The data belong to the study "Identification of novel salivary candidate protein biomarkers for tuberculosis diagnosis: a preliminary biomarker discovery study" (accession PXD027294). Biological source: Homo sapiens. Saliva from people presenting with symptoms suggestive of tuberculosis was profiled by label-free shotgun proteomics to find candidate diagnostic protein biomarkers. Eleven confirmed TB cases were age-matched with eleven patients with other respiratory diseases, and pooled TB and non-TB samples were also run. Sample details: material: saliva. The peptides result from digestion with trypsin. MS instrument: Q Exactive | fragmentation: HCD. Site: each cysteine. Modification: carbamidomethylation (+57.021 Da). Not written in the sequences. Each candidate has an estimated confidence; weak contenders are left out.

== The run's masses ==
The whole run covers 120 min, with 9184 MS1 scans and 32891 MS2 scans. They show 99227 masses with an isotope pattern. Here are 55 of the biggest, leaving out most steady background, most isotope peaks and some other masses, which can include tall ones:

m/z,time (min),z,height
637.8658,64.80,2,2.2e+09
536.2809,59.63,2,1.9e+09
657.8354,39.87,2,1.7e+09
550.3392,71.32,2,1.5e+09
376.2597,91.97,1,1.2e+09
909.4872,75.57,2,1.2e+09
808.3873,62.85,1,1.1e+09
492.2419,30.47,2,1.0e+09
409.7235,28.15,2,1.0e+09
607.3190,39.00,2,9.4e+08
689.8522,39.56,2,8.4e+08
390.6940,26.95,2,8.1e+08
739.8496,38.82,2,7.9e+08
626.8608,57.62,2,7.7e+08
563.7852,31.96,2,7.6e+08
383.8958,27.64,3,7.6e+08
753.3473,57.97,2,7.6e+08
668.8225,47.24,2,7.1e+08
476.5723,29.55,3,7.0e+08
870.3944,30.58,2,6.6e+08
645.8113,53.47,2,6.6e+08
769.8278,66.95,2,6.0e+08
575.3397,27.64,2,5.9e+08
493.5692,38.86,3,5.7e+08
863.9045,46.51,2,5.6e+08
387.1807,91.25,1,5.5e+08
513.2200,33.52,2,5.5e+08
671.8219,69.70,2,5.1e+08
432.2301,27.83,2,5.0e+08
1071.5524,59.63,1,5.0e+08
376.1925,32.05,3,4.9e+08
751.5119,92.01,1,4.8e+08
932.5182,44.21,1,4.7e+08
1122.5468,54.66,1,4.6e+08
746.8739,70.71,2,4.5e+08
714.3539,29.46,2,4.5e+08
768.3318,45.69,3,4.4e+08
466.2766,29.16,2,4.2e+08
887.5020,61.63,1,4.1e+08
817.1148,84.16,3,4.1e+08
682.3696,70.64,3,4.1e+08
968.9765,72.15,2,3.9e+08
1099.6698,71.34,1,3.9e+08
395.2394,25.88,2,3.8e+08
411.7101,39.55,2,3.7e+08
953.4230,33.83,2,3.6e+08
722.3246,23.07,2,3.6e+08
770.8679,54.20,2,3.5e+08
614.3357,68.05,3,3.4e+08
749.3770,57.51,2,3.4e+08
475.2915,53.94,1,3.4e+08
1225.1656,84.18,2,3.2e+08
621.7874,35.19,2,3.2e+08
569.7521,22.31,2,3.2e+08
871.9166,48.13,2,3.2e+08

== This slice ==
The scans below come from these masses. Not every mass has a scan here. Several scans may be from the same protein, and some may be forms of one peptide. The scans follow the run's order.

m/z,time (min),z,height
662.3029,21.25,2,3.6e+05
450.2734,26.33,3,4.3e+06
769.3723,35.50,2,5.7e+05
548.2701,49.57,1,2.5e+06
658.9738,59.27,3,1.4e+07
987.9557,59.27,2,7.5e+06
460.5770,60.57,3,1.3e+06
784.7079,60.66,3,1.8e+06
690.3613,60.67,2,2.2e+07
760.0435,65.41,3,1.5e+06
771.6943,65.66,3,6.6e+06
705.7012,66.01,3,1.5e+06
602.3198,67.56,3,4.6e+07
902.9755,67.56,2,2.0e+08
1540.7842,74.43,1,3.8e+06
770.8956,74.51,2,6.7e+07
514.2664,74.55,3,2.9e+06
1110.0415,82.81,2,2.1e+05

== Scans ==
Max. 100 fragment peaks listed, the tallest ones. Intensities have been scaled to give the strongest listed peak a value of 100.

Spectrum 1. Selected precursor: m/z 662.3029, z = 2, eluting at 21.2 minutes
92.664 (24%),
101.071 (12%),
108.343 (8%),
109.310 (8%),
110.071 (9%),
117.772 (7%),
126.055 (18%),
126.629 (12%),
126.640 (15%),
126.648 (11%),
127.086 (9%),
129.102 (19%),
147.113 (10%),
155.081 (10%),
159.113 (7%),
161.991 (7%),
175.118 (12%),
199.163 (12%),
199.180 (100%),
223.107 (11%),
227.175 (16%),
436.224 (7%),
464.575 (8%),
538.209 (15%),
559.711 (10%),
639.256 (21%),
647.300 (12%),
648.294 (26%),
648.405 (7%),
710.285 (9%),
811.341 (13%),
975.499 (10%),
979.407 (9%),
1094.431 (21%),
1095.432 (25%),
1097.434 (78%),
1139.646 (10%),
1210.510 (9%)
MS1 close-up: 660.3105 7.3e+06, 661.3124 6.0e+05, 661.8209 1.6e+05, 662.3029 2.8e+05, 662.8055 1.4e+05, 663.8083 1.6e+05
Shortlist:
1. IIGGGDTATCCAK, 0.99
Source protein: Phosphoglycerate kinase 1 (PGK1, P00558)
Ion assignments:
ion	m/z
y1-18	129.102
y1	147.113
a2	199.180
b2	227.175
y4	538.209
y5	639.256
y6	710.285
y7	811.341
y11	1097.434
y12	1210.510

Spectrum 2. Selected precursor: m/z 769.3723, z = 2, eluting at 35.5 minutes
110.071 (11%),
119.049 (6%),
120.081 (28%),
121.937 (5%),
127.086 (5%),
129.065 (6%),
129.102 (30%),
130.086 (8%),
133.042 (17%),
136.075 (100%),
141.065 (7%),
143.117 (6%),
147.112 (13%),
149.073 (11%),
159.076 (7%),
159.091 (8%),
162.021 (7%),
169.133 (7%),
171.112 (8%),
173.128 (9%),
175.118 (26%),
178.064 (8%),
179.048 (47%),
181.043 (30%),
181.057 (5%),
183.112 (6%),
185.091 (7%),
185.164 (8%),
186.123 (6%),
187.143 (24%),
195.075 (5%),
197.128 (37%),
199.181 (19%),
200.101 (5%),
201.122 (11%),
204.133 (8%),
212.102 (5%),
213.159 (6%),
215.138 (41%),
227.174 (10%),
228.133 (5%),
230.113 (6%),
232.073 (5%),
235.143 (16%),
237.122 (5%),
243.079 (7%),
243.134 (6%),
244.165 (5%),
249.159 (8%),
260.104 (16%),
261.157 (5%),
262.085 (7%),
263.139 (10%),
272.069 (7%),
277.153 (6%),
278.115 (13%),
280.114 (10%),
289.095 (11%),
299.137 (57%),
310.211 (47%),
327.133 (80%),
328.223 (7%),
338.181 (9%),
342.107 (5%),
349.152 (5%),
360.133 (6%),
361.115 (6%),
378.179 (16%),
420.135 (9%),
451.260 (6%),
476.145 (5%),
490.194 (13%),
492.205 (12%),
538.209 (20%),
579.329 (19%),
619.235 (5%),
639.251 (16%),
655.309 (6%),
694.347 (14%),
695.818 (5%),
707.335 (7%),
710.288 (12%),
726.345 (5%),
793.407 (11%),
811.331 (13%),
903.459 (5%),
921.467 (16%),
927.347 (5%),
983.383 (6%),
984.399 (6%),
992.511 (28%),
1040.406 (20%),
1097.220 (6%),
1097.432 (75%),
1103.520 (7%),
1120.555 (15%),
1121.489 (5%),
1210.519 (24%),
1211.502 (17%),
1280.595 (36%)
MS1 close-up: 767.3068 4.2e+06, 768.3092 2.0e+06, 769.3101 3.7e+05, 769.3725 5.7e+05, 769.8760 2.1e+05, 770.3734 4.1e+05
Compared with scan 1, this peptide measures about 214.14 Da heavier. The peaks in common include that scan's y1, y4, y5, y6, y7, y11 and y12.
Shortlist:
1. ITIIGGGDTATCCAK, 0.99
Source protein: Phosphoglycerate kinase 1 (PGK1, P00558)
Ion assignments:
ion	m/z
y1-18	129.102
y1-17	130.086
imm(C(cam))	133.042
y1	147.112
a2	187.143
b2-18	197.128
y2-17	201.122
b2	215.138
IGG internal	228.133
b3-18	310.211
b3	328.223
y3	378.179
y9(2+)	492.205
y4	538.209
y5	639.251
y6	710.288
y7	811.331
y9	983.383
y10	1040.406
y11	1097.432
y12	1210.519

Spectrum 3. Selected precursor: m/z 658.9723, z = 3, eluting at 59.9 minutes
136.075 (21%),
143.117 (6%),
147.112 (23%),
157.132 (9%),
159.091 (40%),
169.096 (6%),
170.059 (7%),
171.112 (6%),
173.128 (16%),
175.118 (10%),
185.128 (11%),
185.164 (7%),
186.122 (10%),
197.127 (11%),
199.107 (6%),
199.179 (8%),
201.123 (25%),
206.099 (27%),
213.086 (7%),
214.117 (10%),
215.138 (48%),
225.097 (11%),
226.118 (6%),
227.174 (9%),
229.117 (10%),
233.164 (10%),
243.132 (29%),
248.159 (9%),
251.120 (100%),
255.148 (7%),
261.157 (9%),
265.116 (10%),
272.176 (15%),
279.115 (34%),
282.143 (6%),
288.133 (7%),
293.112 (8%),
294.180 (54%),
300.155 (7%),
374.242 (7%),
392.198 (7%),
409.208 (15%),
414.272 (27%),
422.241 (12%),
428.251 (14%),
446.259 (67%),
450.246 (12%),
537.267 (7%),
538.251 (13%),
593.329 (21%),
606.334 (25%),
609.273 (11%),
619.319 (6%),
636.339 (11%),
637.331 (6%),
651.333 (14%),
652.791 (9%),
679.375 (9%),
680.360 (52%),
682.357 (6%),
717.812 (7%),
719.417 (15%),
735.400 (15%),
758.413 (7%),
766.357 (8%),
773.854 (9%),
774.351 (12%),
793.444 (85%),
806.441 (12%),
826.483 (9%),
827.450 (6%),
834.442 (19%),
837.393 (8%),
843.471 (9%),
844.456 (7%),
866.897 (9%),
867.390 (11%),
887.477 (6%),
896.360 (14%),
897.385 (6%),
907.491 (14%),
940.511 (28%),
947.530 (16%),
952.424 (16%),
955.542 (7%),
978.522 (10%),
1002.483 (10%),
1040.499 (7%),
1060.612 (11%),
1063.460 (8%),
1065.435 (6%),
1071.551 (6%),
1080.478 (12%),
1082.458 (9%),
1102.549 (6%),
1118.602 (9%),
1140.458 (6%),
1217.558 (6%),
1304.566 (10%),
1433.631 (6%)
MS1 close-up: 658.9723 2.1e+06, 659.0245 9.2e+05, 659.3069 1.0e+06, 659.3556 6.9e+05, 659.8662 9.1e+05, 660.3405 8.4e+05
Shortlist:
1. IEWLESHQDADIEDFK, 0.99
Source protein: Endoplasmic reticulum chaperone BiP (HSPA5, P11021)
Ion assignments:
ion	m/z
y1	147.112
imm(W)	159.091
a2	215.138
b2	243.132
y2	294.180
ADI internal	300.155
y3	409.208
y4	538.251
y10(2+)	609.273
y5	651.333
y11(2+)	652.791
y6	766.357
y13(2+)	773.854
y13(2+) isotope	774.351
y7	837.393
y14(2+)	866.897
y8	952.424
y9-17	1063.460
y9	1080.478
y10	1217.558
y11	1304.566
y12	1433.631

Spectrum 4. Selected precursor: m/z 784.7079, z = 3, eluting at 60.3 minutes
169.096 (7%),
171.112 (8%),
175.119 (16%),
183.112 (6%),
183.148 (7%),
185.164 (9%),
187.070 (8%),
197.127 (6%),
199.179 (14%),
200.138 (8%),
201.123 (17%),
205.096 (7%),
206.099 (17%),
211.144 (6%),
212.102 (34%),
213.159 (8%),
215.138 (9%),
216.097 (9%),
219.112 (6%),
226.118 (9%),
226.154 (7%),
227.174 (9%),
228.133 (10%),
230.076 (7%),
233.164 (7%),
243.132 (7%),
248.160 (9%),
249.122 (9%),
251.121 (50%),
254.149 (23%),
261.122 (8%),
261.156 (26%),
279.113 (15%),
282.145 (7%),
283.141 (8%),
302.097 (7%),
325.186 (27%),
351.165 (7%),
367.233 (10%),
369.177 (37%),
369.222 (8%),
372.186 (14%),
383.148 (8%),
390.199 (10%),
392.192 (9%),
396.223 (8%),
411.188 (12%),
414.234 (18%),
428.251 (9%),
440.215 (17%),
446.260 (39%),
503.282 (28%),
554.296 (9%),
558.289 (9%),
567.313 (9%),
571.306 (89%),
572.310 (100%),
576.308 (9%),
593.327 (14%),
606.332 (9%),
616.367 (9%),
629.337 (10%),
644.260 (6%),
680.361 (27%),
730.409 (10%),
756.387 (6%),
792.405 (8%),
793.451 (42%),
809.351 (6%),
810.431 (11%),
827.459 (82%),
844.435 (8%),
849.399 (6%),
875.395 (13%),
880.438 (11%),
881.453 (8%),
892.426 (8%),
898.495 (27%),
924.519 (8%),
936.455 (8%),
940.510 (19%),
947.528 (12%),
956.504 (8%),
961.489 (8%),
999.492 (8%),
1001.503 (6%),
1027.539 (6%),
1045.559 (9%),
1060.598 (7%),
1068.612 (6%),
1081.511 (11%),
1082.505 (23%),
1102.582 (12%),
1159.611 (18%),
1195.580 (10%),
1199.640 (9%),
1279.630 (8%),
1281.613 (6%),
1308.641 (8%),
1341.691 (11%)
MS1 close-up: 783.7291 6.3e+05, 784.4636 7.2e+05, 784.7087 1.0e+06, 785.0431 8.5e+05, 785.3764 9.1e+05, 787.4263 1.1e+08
Shortlist:
1. YGK[+43.0058]DATNVGDEGGFAPNILENK, 0.85
2. something else, 0.15
Source protein: Alpha-enolase (ENO1, P06733)
Ion assignments:
ion	m/z
y2	261.156
APN internal	283.141
GDE internal	302.097
PNI internal	325.186
y3-18	372.186
y3	390.199
b3	392.192
APNI internal	396.223
y7(2+)	414.234
y4	503.282
PNILE internal	567.313
y11-18(2+)	571.306
y5	616.367
y6	730.409
y7-17	810.431
y7	827.459
b8-17	875.395
b8	892.426
y8	898.495
y9-18	1027.539
y9	1045.559
y10	1102.582
y11	1159.611

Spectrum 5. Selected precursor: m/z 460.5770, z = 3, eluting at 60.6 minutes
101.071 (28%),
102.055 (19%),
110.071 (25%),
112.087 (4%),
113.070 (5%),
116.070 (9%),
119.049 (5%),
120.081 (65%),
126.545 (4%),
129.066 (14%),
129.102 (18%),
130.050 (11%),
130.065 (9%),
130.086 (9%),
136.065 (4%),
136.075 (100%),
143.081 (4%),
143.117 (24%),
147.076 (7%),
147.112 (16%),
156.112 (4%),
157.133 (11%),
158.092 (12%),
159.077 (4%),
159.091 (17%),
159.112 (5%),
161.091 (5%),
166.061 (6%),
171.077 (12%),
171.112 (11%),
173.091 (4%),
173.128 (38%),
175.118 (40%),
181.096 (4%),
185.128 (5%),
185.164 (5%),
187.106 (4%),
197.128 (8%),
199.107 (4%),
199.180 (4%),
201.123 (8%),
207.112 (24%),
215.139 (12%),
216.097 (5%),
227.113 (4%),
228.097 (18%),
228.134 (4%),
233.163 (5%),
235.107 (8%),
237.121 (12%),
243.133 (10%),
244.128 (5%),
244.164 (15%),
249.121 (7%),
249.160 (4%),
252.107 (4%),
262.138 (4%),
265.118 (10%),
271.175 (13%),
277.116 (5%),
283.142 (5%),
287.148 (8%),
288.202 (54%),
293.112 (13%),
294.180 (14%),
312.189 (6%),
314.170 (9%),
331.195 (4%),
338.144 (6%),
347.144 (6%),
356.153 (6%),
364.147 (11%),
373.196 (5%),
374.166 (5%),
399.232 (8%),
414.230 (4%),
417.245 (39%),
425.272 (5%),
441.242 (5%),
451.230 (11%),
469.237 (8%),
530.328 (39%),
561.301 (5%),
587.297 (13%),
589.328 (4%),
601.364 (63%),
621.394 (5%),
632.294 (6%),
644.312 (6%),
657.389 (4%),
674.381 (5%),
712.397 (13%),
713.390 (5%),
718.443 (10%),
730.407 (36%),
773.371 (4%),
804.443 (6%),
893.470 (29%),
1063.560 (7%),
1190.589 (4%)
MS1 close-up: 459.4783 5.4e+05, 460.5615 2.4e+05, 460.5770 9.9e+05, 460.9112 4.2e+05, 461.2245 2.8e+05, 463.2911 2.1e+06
Shortlist:
1. GASTGIYEALELR, 0.99
Source protein: Alpha-enolase (ENO1, P06733) (or a close relative)
Ion assignments:
ion	m/z
a2	101.071
imm(E)	102.055
imm(R-17)	112.087
b2	129.066
imm(Y)	136.075
GI-28 internal	143.117
AL-28 internal	157.133
y1-17	158.092
AS internal	159.077
GI internal	171.112
y1	175.118
AL internal	185.128
LE-28 internal	215.139
b3	216.097
LE internal	243.133
YE-28 internal	265.118
y2-17	271.175
y2	288.202
YE internal	293.112
EAL internal	314.170
b5-18	356.153
YEA internal	364.147
b5	374.166
y3-18	399.232
y3	417.245
b6-18	469.237
y4	530.328
y5	601.364
y6-18	712.397
y6	730.407
y7	893.470

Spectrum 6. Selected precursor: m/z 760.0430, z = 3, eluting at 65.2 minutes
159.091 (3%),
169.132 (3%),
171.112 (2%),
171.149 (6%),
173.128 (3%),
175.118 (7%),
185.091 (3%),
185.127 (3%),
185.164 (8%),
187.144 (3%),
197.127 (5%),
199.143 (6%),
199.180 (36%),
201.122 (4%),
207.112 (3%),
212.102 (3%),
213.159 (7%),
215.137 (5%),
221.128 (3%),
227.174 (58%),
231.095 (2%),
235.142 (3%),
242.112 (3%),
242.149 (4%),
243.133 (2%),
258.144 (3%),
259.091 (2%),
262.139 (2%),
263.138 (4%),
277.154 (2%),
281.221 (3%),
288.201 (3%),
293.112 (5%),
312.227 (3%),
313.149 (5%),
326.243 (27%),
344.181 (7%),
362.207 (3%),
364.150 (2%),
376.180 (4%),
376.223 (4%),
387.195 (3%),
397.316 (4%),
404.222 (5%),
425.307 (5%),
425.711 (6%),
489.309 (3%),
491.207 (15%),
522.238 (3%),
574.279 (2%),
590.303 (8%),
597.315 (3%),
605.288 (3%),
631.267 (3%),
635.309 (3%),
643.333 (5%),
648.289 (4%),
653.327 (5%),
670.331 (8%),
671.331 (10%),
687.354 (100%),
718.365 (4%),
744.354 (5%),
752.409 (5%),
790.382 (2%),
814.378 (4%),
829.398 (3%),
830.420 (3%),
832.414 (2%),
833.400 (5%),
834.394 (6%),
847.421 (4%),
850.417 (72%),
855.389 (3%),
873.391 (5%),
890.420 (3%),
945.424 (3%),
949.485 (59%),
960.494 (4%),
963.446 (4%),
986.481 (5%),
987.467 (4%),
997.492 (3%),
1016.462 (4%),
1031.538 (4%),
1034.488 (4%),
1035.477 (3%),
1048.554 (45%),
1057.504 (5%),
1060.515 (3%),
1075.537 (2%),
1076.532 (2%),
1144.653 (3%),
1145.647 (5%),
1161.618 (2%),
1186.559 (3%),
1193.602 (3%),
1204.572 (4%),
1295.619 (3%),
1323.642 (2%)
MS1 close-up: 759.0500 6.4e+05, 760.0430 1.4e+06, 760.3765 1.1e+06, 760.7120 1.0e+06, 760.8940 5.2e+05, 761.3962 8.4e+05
Shortlist:
1. AAVPSGASTGIYEALELR[+0.9840]DNDK, 0.40
2. something else, 0.60
Source protein: Alpha-enolase (ENO1, P06733), if the peptide is right
Ion assignments:
ion	m/z
b3	242.149
y2	262.139
y3	376.180
y4	491.207
y5-17	631.267
y5	648.289
y6-17	744.354
y7-17	873.391
y7	890.420
y8-17	986.481
y9-17	1057.504
b12	1075.537
b12 isotope	1076.532
b13-18	1186.559
b13	1204.572

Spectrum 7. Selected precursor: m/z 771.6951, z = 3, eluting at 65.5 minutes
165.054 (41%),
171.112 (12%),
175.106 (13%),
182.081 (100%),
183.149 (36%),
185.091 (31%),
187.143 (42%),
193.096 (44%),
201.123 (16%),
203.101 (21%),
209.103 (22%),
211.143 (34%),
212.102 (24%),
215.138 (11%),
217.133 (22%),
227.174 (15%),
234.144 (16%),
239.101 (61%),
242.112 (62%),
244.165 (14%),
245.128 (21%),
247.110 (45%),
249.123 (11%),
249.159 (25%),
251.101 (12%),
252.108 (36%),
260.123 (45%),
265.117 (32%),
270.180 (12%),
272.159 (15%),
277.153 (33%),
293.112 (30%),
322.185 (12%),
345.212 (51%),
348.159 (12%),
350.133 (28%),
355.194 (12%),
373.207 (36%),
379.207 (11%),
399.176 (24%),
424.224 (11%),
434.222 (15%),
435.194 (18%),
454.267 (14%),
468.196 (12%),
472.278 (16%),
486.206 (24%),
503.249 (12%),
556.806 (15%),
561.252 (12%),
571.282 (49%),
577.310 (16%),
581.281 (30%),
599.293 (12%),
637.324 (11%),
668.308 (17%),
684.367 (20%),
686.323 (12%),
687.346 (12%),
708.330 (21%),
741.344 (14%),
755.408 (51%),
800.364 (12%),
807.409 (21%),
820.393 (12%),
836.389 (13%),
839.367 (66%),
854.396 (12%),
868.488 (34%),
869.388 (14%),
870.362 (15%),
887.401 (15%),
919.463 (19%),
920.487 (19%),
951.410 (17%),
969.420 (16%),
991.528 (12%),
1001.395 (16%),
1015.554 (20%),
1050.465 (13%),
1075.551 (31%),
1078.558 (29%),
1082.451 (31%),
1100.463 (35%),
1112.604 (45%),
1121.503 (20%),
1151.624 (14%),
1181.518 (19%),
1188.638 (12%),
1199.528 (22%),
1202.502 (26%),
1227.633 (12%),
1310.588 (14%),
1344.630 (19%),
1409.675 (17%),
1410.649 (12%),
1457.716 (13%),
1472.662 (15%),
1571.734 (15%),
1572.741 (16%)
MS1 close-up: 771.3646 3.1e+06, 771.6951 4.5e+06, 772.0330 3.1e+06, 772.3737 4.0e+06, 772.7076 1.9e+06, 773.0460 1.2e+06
Shortlist: none found

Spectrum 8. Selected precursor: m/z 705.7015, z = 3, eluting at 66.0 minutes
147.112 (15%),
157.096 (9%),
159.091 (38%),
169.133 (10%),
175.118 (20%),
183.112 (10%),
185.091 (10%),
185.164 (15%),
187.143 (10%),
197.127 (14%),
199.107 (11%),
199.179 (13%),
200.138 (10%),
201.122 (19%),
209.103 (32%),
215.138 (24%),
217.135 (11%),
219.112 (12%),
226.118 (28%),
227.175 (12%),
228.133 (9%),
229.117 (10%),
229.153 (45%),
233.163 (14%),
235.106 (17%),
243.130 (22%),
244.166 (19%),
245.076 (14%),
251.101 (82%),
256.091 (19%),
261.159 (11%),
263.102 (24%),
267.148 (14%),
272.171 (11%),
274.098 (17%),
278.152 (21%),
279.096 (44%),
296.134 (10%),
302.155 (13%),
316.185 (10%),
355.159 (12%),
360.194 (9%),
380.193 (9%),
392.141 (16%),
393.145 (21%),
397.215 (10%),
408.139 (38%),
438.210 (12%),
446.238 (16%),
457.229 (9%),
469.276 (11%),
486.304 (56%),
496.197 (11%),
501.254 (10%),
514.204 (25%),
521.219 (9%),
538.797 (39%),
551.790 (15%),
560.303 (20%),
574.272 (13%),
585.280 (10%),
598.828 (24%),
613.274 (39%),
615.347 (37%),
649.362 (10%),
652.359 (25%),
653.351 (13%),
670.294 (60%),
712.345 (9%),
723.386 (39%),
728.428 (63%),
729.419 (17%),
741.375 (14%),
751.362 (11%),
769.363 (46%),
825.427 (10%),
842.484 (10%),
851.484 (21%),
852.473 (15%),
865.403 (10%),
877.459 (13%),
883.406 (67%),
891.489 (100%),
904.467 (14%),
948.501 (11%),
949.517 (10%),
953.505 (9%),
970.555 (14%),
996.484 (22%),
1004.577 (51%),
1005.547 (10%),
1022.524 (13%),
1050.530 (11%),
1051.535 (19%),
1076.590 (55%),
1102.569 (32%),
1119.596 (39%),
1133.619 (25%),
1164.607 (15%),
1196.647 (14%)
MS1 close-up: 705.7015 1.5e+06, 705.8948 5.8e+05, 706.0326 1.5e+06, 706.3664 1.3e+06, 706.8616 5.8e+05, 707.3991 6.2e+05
Shortlist:
1. AHSSMVGVNLPQK[+43.0058]AGGFLMK, 0.90
Source protein: Phosphoglycerate kinase 1 (PGK1, P00558)
Ion assignments:
ion	m/z
y1	147.112
b2	209.103
y2	278.152
b3	296.134
PQK[+43.0058] internal	397.215
b5-18	496.197
b5	514.204
y10-17(2+)	551.790
y10(2+)	560.303
a6	585.280
b6	613.274
b7	670.294
y7	723.386
b8-18	751.362
b8	769.363
b9-18	865.403
y8-17	877.459
b9	883.406
b10	996.484
y19(2+)	1022.524
y10-17	1102.569
y10	1119.596

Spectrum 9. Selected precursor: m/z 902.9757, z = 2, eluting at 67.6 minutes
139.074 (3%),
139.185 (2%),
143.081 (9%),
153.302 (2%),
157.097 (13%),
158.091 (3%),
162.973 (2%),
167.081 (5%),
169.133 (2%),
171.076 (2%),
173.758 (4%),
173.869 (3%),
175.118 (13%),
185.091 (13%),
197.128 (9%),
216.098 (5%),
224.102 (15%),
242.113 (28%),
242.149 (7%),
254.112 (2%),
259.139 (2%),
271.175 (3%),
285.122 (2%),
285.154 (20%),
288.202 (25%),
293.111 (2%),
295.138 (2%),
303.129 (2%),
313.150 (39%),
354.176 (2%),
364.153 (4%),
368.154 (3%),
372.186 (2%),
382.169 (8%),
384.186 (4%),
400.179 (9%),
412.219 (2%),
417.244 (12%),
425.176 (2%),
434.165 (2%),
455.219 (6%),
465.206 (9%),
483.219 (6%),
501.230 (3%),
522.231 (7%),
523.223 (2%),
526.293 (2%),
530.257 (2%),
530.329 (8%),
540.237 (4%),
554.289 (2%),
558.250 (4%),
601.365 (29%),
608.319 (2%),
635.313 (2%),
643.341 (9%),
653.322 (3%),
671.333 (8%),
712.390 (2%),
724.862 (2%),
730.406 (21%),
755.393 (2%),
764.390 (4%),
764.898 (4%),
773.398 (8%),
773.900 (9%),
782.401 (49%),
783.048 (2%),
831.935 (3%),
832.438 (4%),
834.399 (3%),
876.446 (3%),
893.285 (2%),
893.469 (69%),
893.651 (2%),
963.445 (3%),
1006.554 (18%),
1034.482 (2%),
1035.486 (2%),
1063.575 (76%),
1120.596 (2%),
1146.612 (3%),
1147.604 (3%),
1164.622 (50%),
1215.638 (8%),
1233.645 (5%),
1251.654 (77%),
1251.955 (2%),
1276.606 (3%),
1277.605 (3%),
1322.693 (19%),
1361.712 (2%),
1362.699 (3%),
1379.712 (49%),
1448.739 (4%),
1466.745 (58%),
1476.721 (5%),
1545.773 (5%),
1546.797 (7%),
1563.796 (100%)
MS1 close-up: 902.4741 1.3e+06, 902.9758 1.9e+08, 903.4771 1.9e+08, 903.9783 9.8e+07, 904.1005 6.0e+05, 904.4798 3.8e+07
Compared with scan 5, this peptide measures about 425.23 Da heavier. Shared peaks include that scan's y1, y2, y3, y4, y5, y6 and y7. Moved by the same mass: scan 5's b2 to 554.289 (b7 here).
Shortlist:
1. AAVPSGASTGIYEALELR, 0.99
Source protein: Alpha-enolase (ENO1, P06733) (or a close relative)
Ion assignments:
ion	m/z
b2	143.081
PS-28 internal	157.097
y1-17	158.091
PS-18 internal	167.081
VP-28 internal	169.133
y1	175.118
PS internal	185.091
VP internal	197.128
SGA internal	216.098
PSG-18 internal	224.102
PSG internal	242.113
b3	242.149
y2-17	271.175
y2	288.202
YE internal	293.111
SGAS internal	303.129
PSGA internal	313.150
PSGAS internal	400.179
y3	417.244
PSGAST internal	501.230
a7	526.293
y4	530.329
b7	554.289
y5	601.365
y6-18	712.390
y6	730.406
y15-18(2+)	773.398
y15-18(2+) isotope	773.900
y15(2+)	782.401
y16(2+)	831.935
y16(2+) isotope	832.438
y7-17	876.446
y7	893.469
y8	1006.554
y9	1063.575
y10-18	1146.612
y10-17	1147.604
y10	1164.622
y11-18	1233.645
y11	1251.654
y12	1322.693
y13-18	1361.712
y13	1379.712
y14-18	1448.739
y14	1466.745
y15-18	1545.773
y15	1563.796

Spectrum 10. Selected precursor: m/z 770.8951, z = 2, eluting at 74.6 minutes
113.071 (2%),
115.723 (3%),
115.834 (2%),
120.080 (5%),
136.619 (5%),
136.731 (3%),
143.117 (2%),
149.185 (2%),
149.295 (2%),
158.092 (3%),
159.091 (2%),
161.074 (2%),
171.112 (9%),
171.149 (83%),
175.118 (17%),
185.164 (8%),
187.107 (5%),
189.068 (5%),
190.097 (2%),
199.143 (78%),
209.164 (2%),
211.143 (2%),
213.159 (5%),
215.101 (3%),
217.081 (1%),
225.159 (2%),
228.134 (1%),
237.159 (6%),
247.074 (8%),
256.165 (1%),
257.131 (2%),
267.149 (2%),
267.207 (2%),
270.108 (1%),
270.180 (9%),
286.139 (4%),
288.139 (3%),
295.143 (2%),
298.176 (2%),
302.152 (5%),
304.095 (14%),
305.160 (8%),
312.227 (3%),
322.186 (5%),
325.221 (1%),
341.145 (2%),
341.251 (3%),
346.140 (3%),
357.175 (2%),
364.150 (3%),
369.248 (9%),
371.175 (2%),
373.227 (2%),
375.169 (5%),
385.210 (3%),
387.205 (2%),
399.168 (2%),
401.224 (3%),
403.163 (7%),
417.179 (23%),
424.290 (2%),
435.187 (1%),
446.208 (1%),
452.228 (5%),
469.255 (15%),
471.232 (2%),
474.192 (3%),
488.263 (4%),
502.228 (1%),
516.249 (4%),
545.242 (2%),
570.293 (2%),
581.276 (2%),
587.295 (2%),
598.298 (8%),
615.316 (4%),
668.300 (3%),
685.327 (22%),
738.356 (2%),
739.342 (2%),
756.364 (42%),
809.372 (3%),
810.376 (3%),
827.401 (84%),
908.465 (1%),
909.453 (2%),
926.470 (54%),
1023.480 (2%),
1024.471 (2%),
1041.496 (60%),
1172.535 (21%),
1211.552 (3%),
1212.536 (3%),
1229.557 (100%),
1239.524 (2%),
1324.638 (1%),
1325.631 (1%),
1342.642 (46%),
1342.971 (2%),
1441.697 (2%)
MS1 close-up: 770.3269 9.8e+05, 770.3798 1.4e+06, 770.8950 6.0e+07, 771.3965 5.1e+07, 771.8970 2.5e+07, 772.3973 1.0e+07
Shortlist:
1. VVIGMDVAASEFFR, 0.99
Source protein: Alpha-enolase (ENO1, P06733)
Ion assignments:
ion	m/z
imm(F)	120.080
IG-28 internal	143.117
y1-17	158.092
GM-28 internal	161.074
IG internal	171.112
a2	171.149
y1	175.118
VI-28 internal	185.164
DV-28 internal	187.107
GM internal	189.068
b2	199.143
VI internal	213.159
DV internal	215.101
SE internal	217.081
MD internal	247.074
FF-28 internal	267.149
VIG internal	270.180
DVA internal	286.139
FF internal	295.143
IGM internal	302.152
GMD internal	304.095
y2-17	305.160
b3	312.227
y2	322.186
a4	341.251
MDV internal	346.140
DVAA internal	357.175
SEF internal	364.150
b4	369.248
GMDV internal	403.163
IGMD internal	417.179
ASEF internal	435.187
y3-17	452.228
y3	469.255
y4	598.298
b6	615.316
y5-17	668.300
y5	685.327
y6-18	738.356
y6-17	739.342
y6	756.364
y7-17	810.376
y7	827.401
y8-18	908.465
y8	926.470
y9-18	1023.480
y9-17	1024.471
y9	1041.496
y10	1172.535
y11-18	1211.552
y11-17	1212.536
y11	1229.557
y12-18	1324.638
y12-18 isotope	1325.631
y12	1342.642
y13	1441.697

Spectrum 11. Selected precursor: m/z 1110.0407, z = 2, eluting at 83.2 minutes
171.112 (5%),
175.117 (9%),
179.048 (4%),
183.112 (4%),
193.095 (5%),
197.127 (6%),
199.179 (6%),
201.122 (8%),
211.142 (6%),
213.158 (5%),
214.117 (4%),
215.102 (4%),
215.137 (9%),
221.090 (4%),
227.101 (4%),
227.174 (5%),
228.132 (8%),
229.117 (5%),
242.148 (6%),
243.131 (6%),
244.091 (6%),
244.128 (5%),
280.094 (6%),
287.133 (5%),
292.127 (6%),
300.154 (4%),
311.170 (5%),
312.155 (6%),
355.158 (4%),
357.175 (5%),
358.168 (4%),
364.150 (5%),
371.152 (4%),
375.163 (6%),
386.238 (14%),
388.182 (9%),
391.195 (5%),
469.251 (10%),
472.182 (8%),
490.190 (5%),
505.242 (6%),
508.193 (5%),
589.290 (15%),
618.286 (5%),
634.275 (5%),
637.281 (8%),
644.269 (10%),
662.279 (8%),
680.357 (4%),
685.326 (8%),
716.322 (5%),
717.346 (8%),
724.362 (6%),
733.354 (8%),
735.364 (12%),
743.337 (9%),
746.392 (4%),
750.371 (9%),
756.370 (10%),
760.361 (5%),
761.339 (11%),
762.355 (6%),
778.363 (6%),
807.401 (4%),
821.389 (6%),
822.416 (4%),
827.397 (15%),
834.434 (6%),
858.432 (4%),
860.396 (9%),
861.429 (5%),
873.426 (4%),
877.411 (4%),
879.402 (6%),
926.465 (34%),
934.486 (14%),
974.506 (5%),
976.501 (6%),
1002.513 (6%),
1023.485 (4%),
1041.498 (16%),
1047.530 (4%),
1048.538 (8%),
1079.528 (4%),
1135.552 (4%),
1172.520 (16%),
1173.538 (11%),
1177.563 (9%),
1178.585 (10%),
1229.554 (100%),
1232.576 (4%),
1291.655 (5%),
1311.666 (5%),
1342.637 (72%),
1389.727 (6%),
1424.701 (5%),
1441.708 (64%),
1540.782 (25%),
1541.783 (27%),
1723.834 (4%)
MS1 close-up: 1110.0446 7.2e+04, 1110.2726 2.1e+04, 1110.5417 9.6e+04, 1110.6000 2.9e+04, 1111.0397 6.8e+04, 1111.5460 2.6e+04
Compared with scan 10, the neutral mass is about 678.29 Da heavier. Recurring here: that scan's y6, y7, y8, y9, y10, y11, y12 and y13. Moved by the same mass: that scan's b4 to 1047.530 (b10 here).
Shortlist:
1. AGYTDK[+43.0058]VVIGMDVAASEFFR, 0.90
Source protein: Alpha-enolase (ENO1, P06733)
Ion assignments:
ion	m/z
IG internal	171.112
y1	175.117
GY-28 internal	193.095
VI internal	213.158
DV internal	215.102
GY internal	221.090
VAA internal	242.148
DK[+43.0058] internal	287.133
b3	292.127
DVAA internal	357.175
SEF internal	364.150
b4-18	375.163
TDK[+43.0058] internal	388.182
y3	469.251
b5-18	490.190
b5	508.193
b6-17	662.279
y5	685.326
a7	750.371
y6	756.370
b7-18	760.361
b7-17	761.339
b7	778.363
y7	827.397
b8-17	860.396
y8	926.465
y9-18	1023.485
y9	1041.498
b10	1047.530
y10	1172.520
b11	1178.585
y11	1229.554
y12	1342.637
y13-17	1424.701
y13	1441.708
y14	1540.782
y14 isotope	1541.783

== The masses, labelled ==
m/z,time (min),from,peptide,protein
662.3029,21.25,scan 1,IIGGGDTATCCAK,PGK1
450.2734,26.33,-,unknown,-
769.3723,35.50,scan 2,ITIIGGGDTATCCAK,PGK1
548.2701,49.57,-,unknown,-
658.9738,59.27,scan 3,IEWLESHQDADIEDFK,HSPA5
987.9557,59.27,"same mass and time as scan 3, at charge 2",IEWLESHQDADIEDFK,HSPA5
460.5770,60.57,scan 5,GASTGIYEALELR,ENO1 (or a close relative)
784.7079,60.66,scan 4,YGK[+43.0058]DATNVGDEGGFAPNILENK,ENO1
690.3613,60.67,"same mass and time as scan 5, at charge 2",GASTGIYEALELR,ENO1 (or a close relative)
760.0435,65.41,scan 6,AAVPSGASTGIYEALELR[+0.9840]DNDK (only a guess),"ENO1, if the peptide is right"
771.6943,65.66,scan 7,unknown,-
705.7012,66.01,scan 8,AHSSMVGVNLPQK[+43.0058]AGGFLMK,PGK1
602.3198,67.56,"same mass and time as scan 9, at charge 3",AAVPSGASTGIYEALELR,ENO1 (or a close relative)
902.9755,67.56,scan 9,AAVPSGASTGIYEALELR,ENO1 (or a close relative)
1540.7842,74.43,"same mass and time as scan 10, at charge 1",VVIGMDVAASEFFR,ENO1
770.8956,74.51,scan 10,VVIGMDVAASEFFR,ENO1
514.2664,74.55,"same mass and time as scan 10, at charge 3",VVIGMDVAASEFFR,ENO1
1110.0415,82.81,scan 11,AGYTDK[+43.0058]VVIGMDVAASEFFR,ENO1

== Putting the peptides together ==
- Scans 1, 2 and 8: 3 peptides of Phosphoglycerate kinase 1 (PGK1, P00558). These scans cover residues 172-191 and 368-382 of its 417 residues.
- Scans 4, 5, 9, 10 and 11: 5 peptides of Alpha-enolase (ENO1, P06733). These scans cover residues 33-50, 200-221 and 234-253 of its 434 residues. 2 of the peptides could also come from a close relative. Scan 6 may belong here too.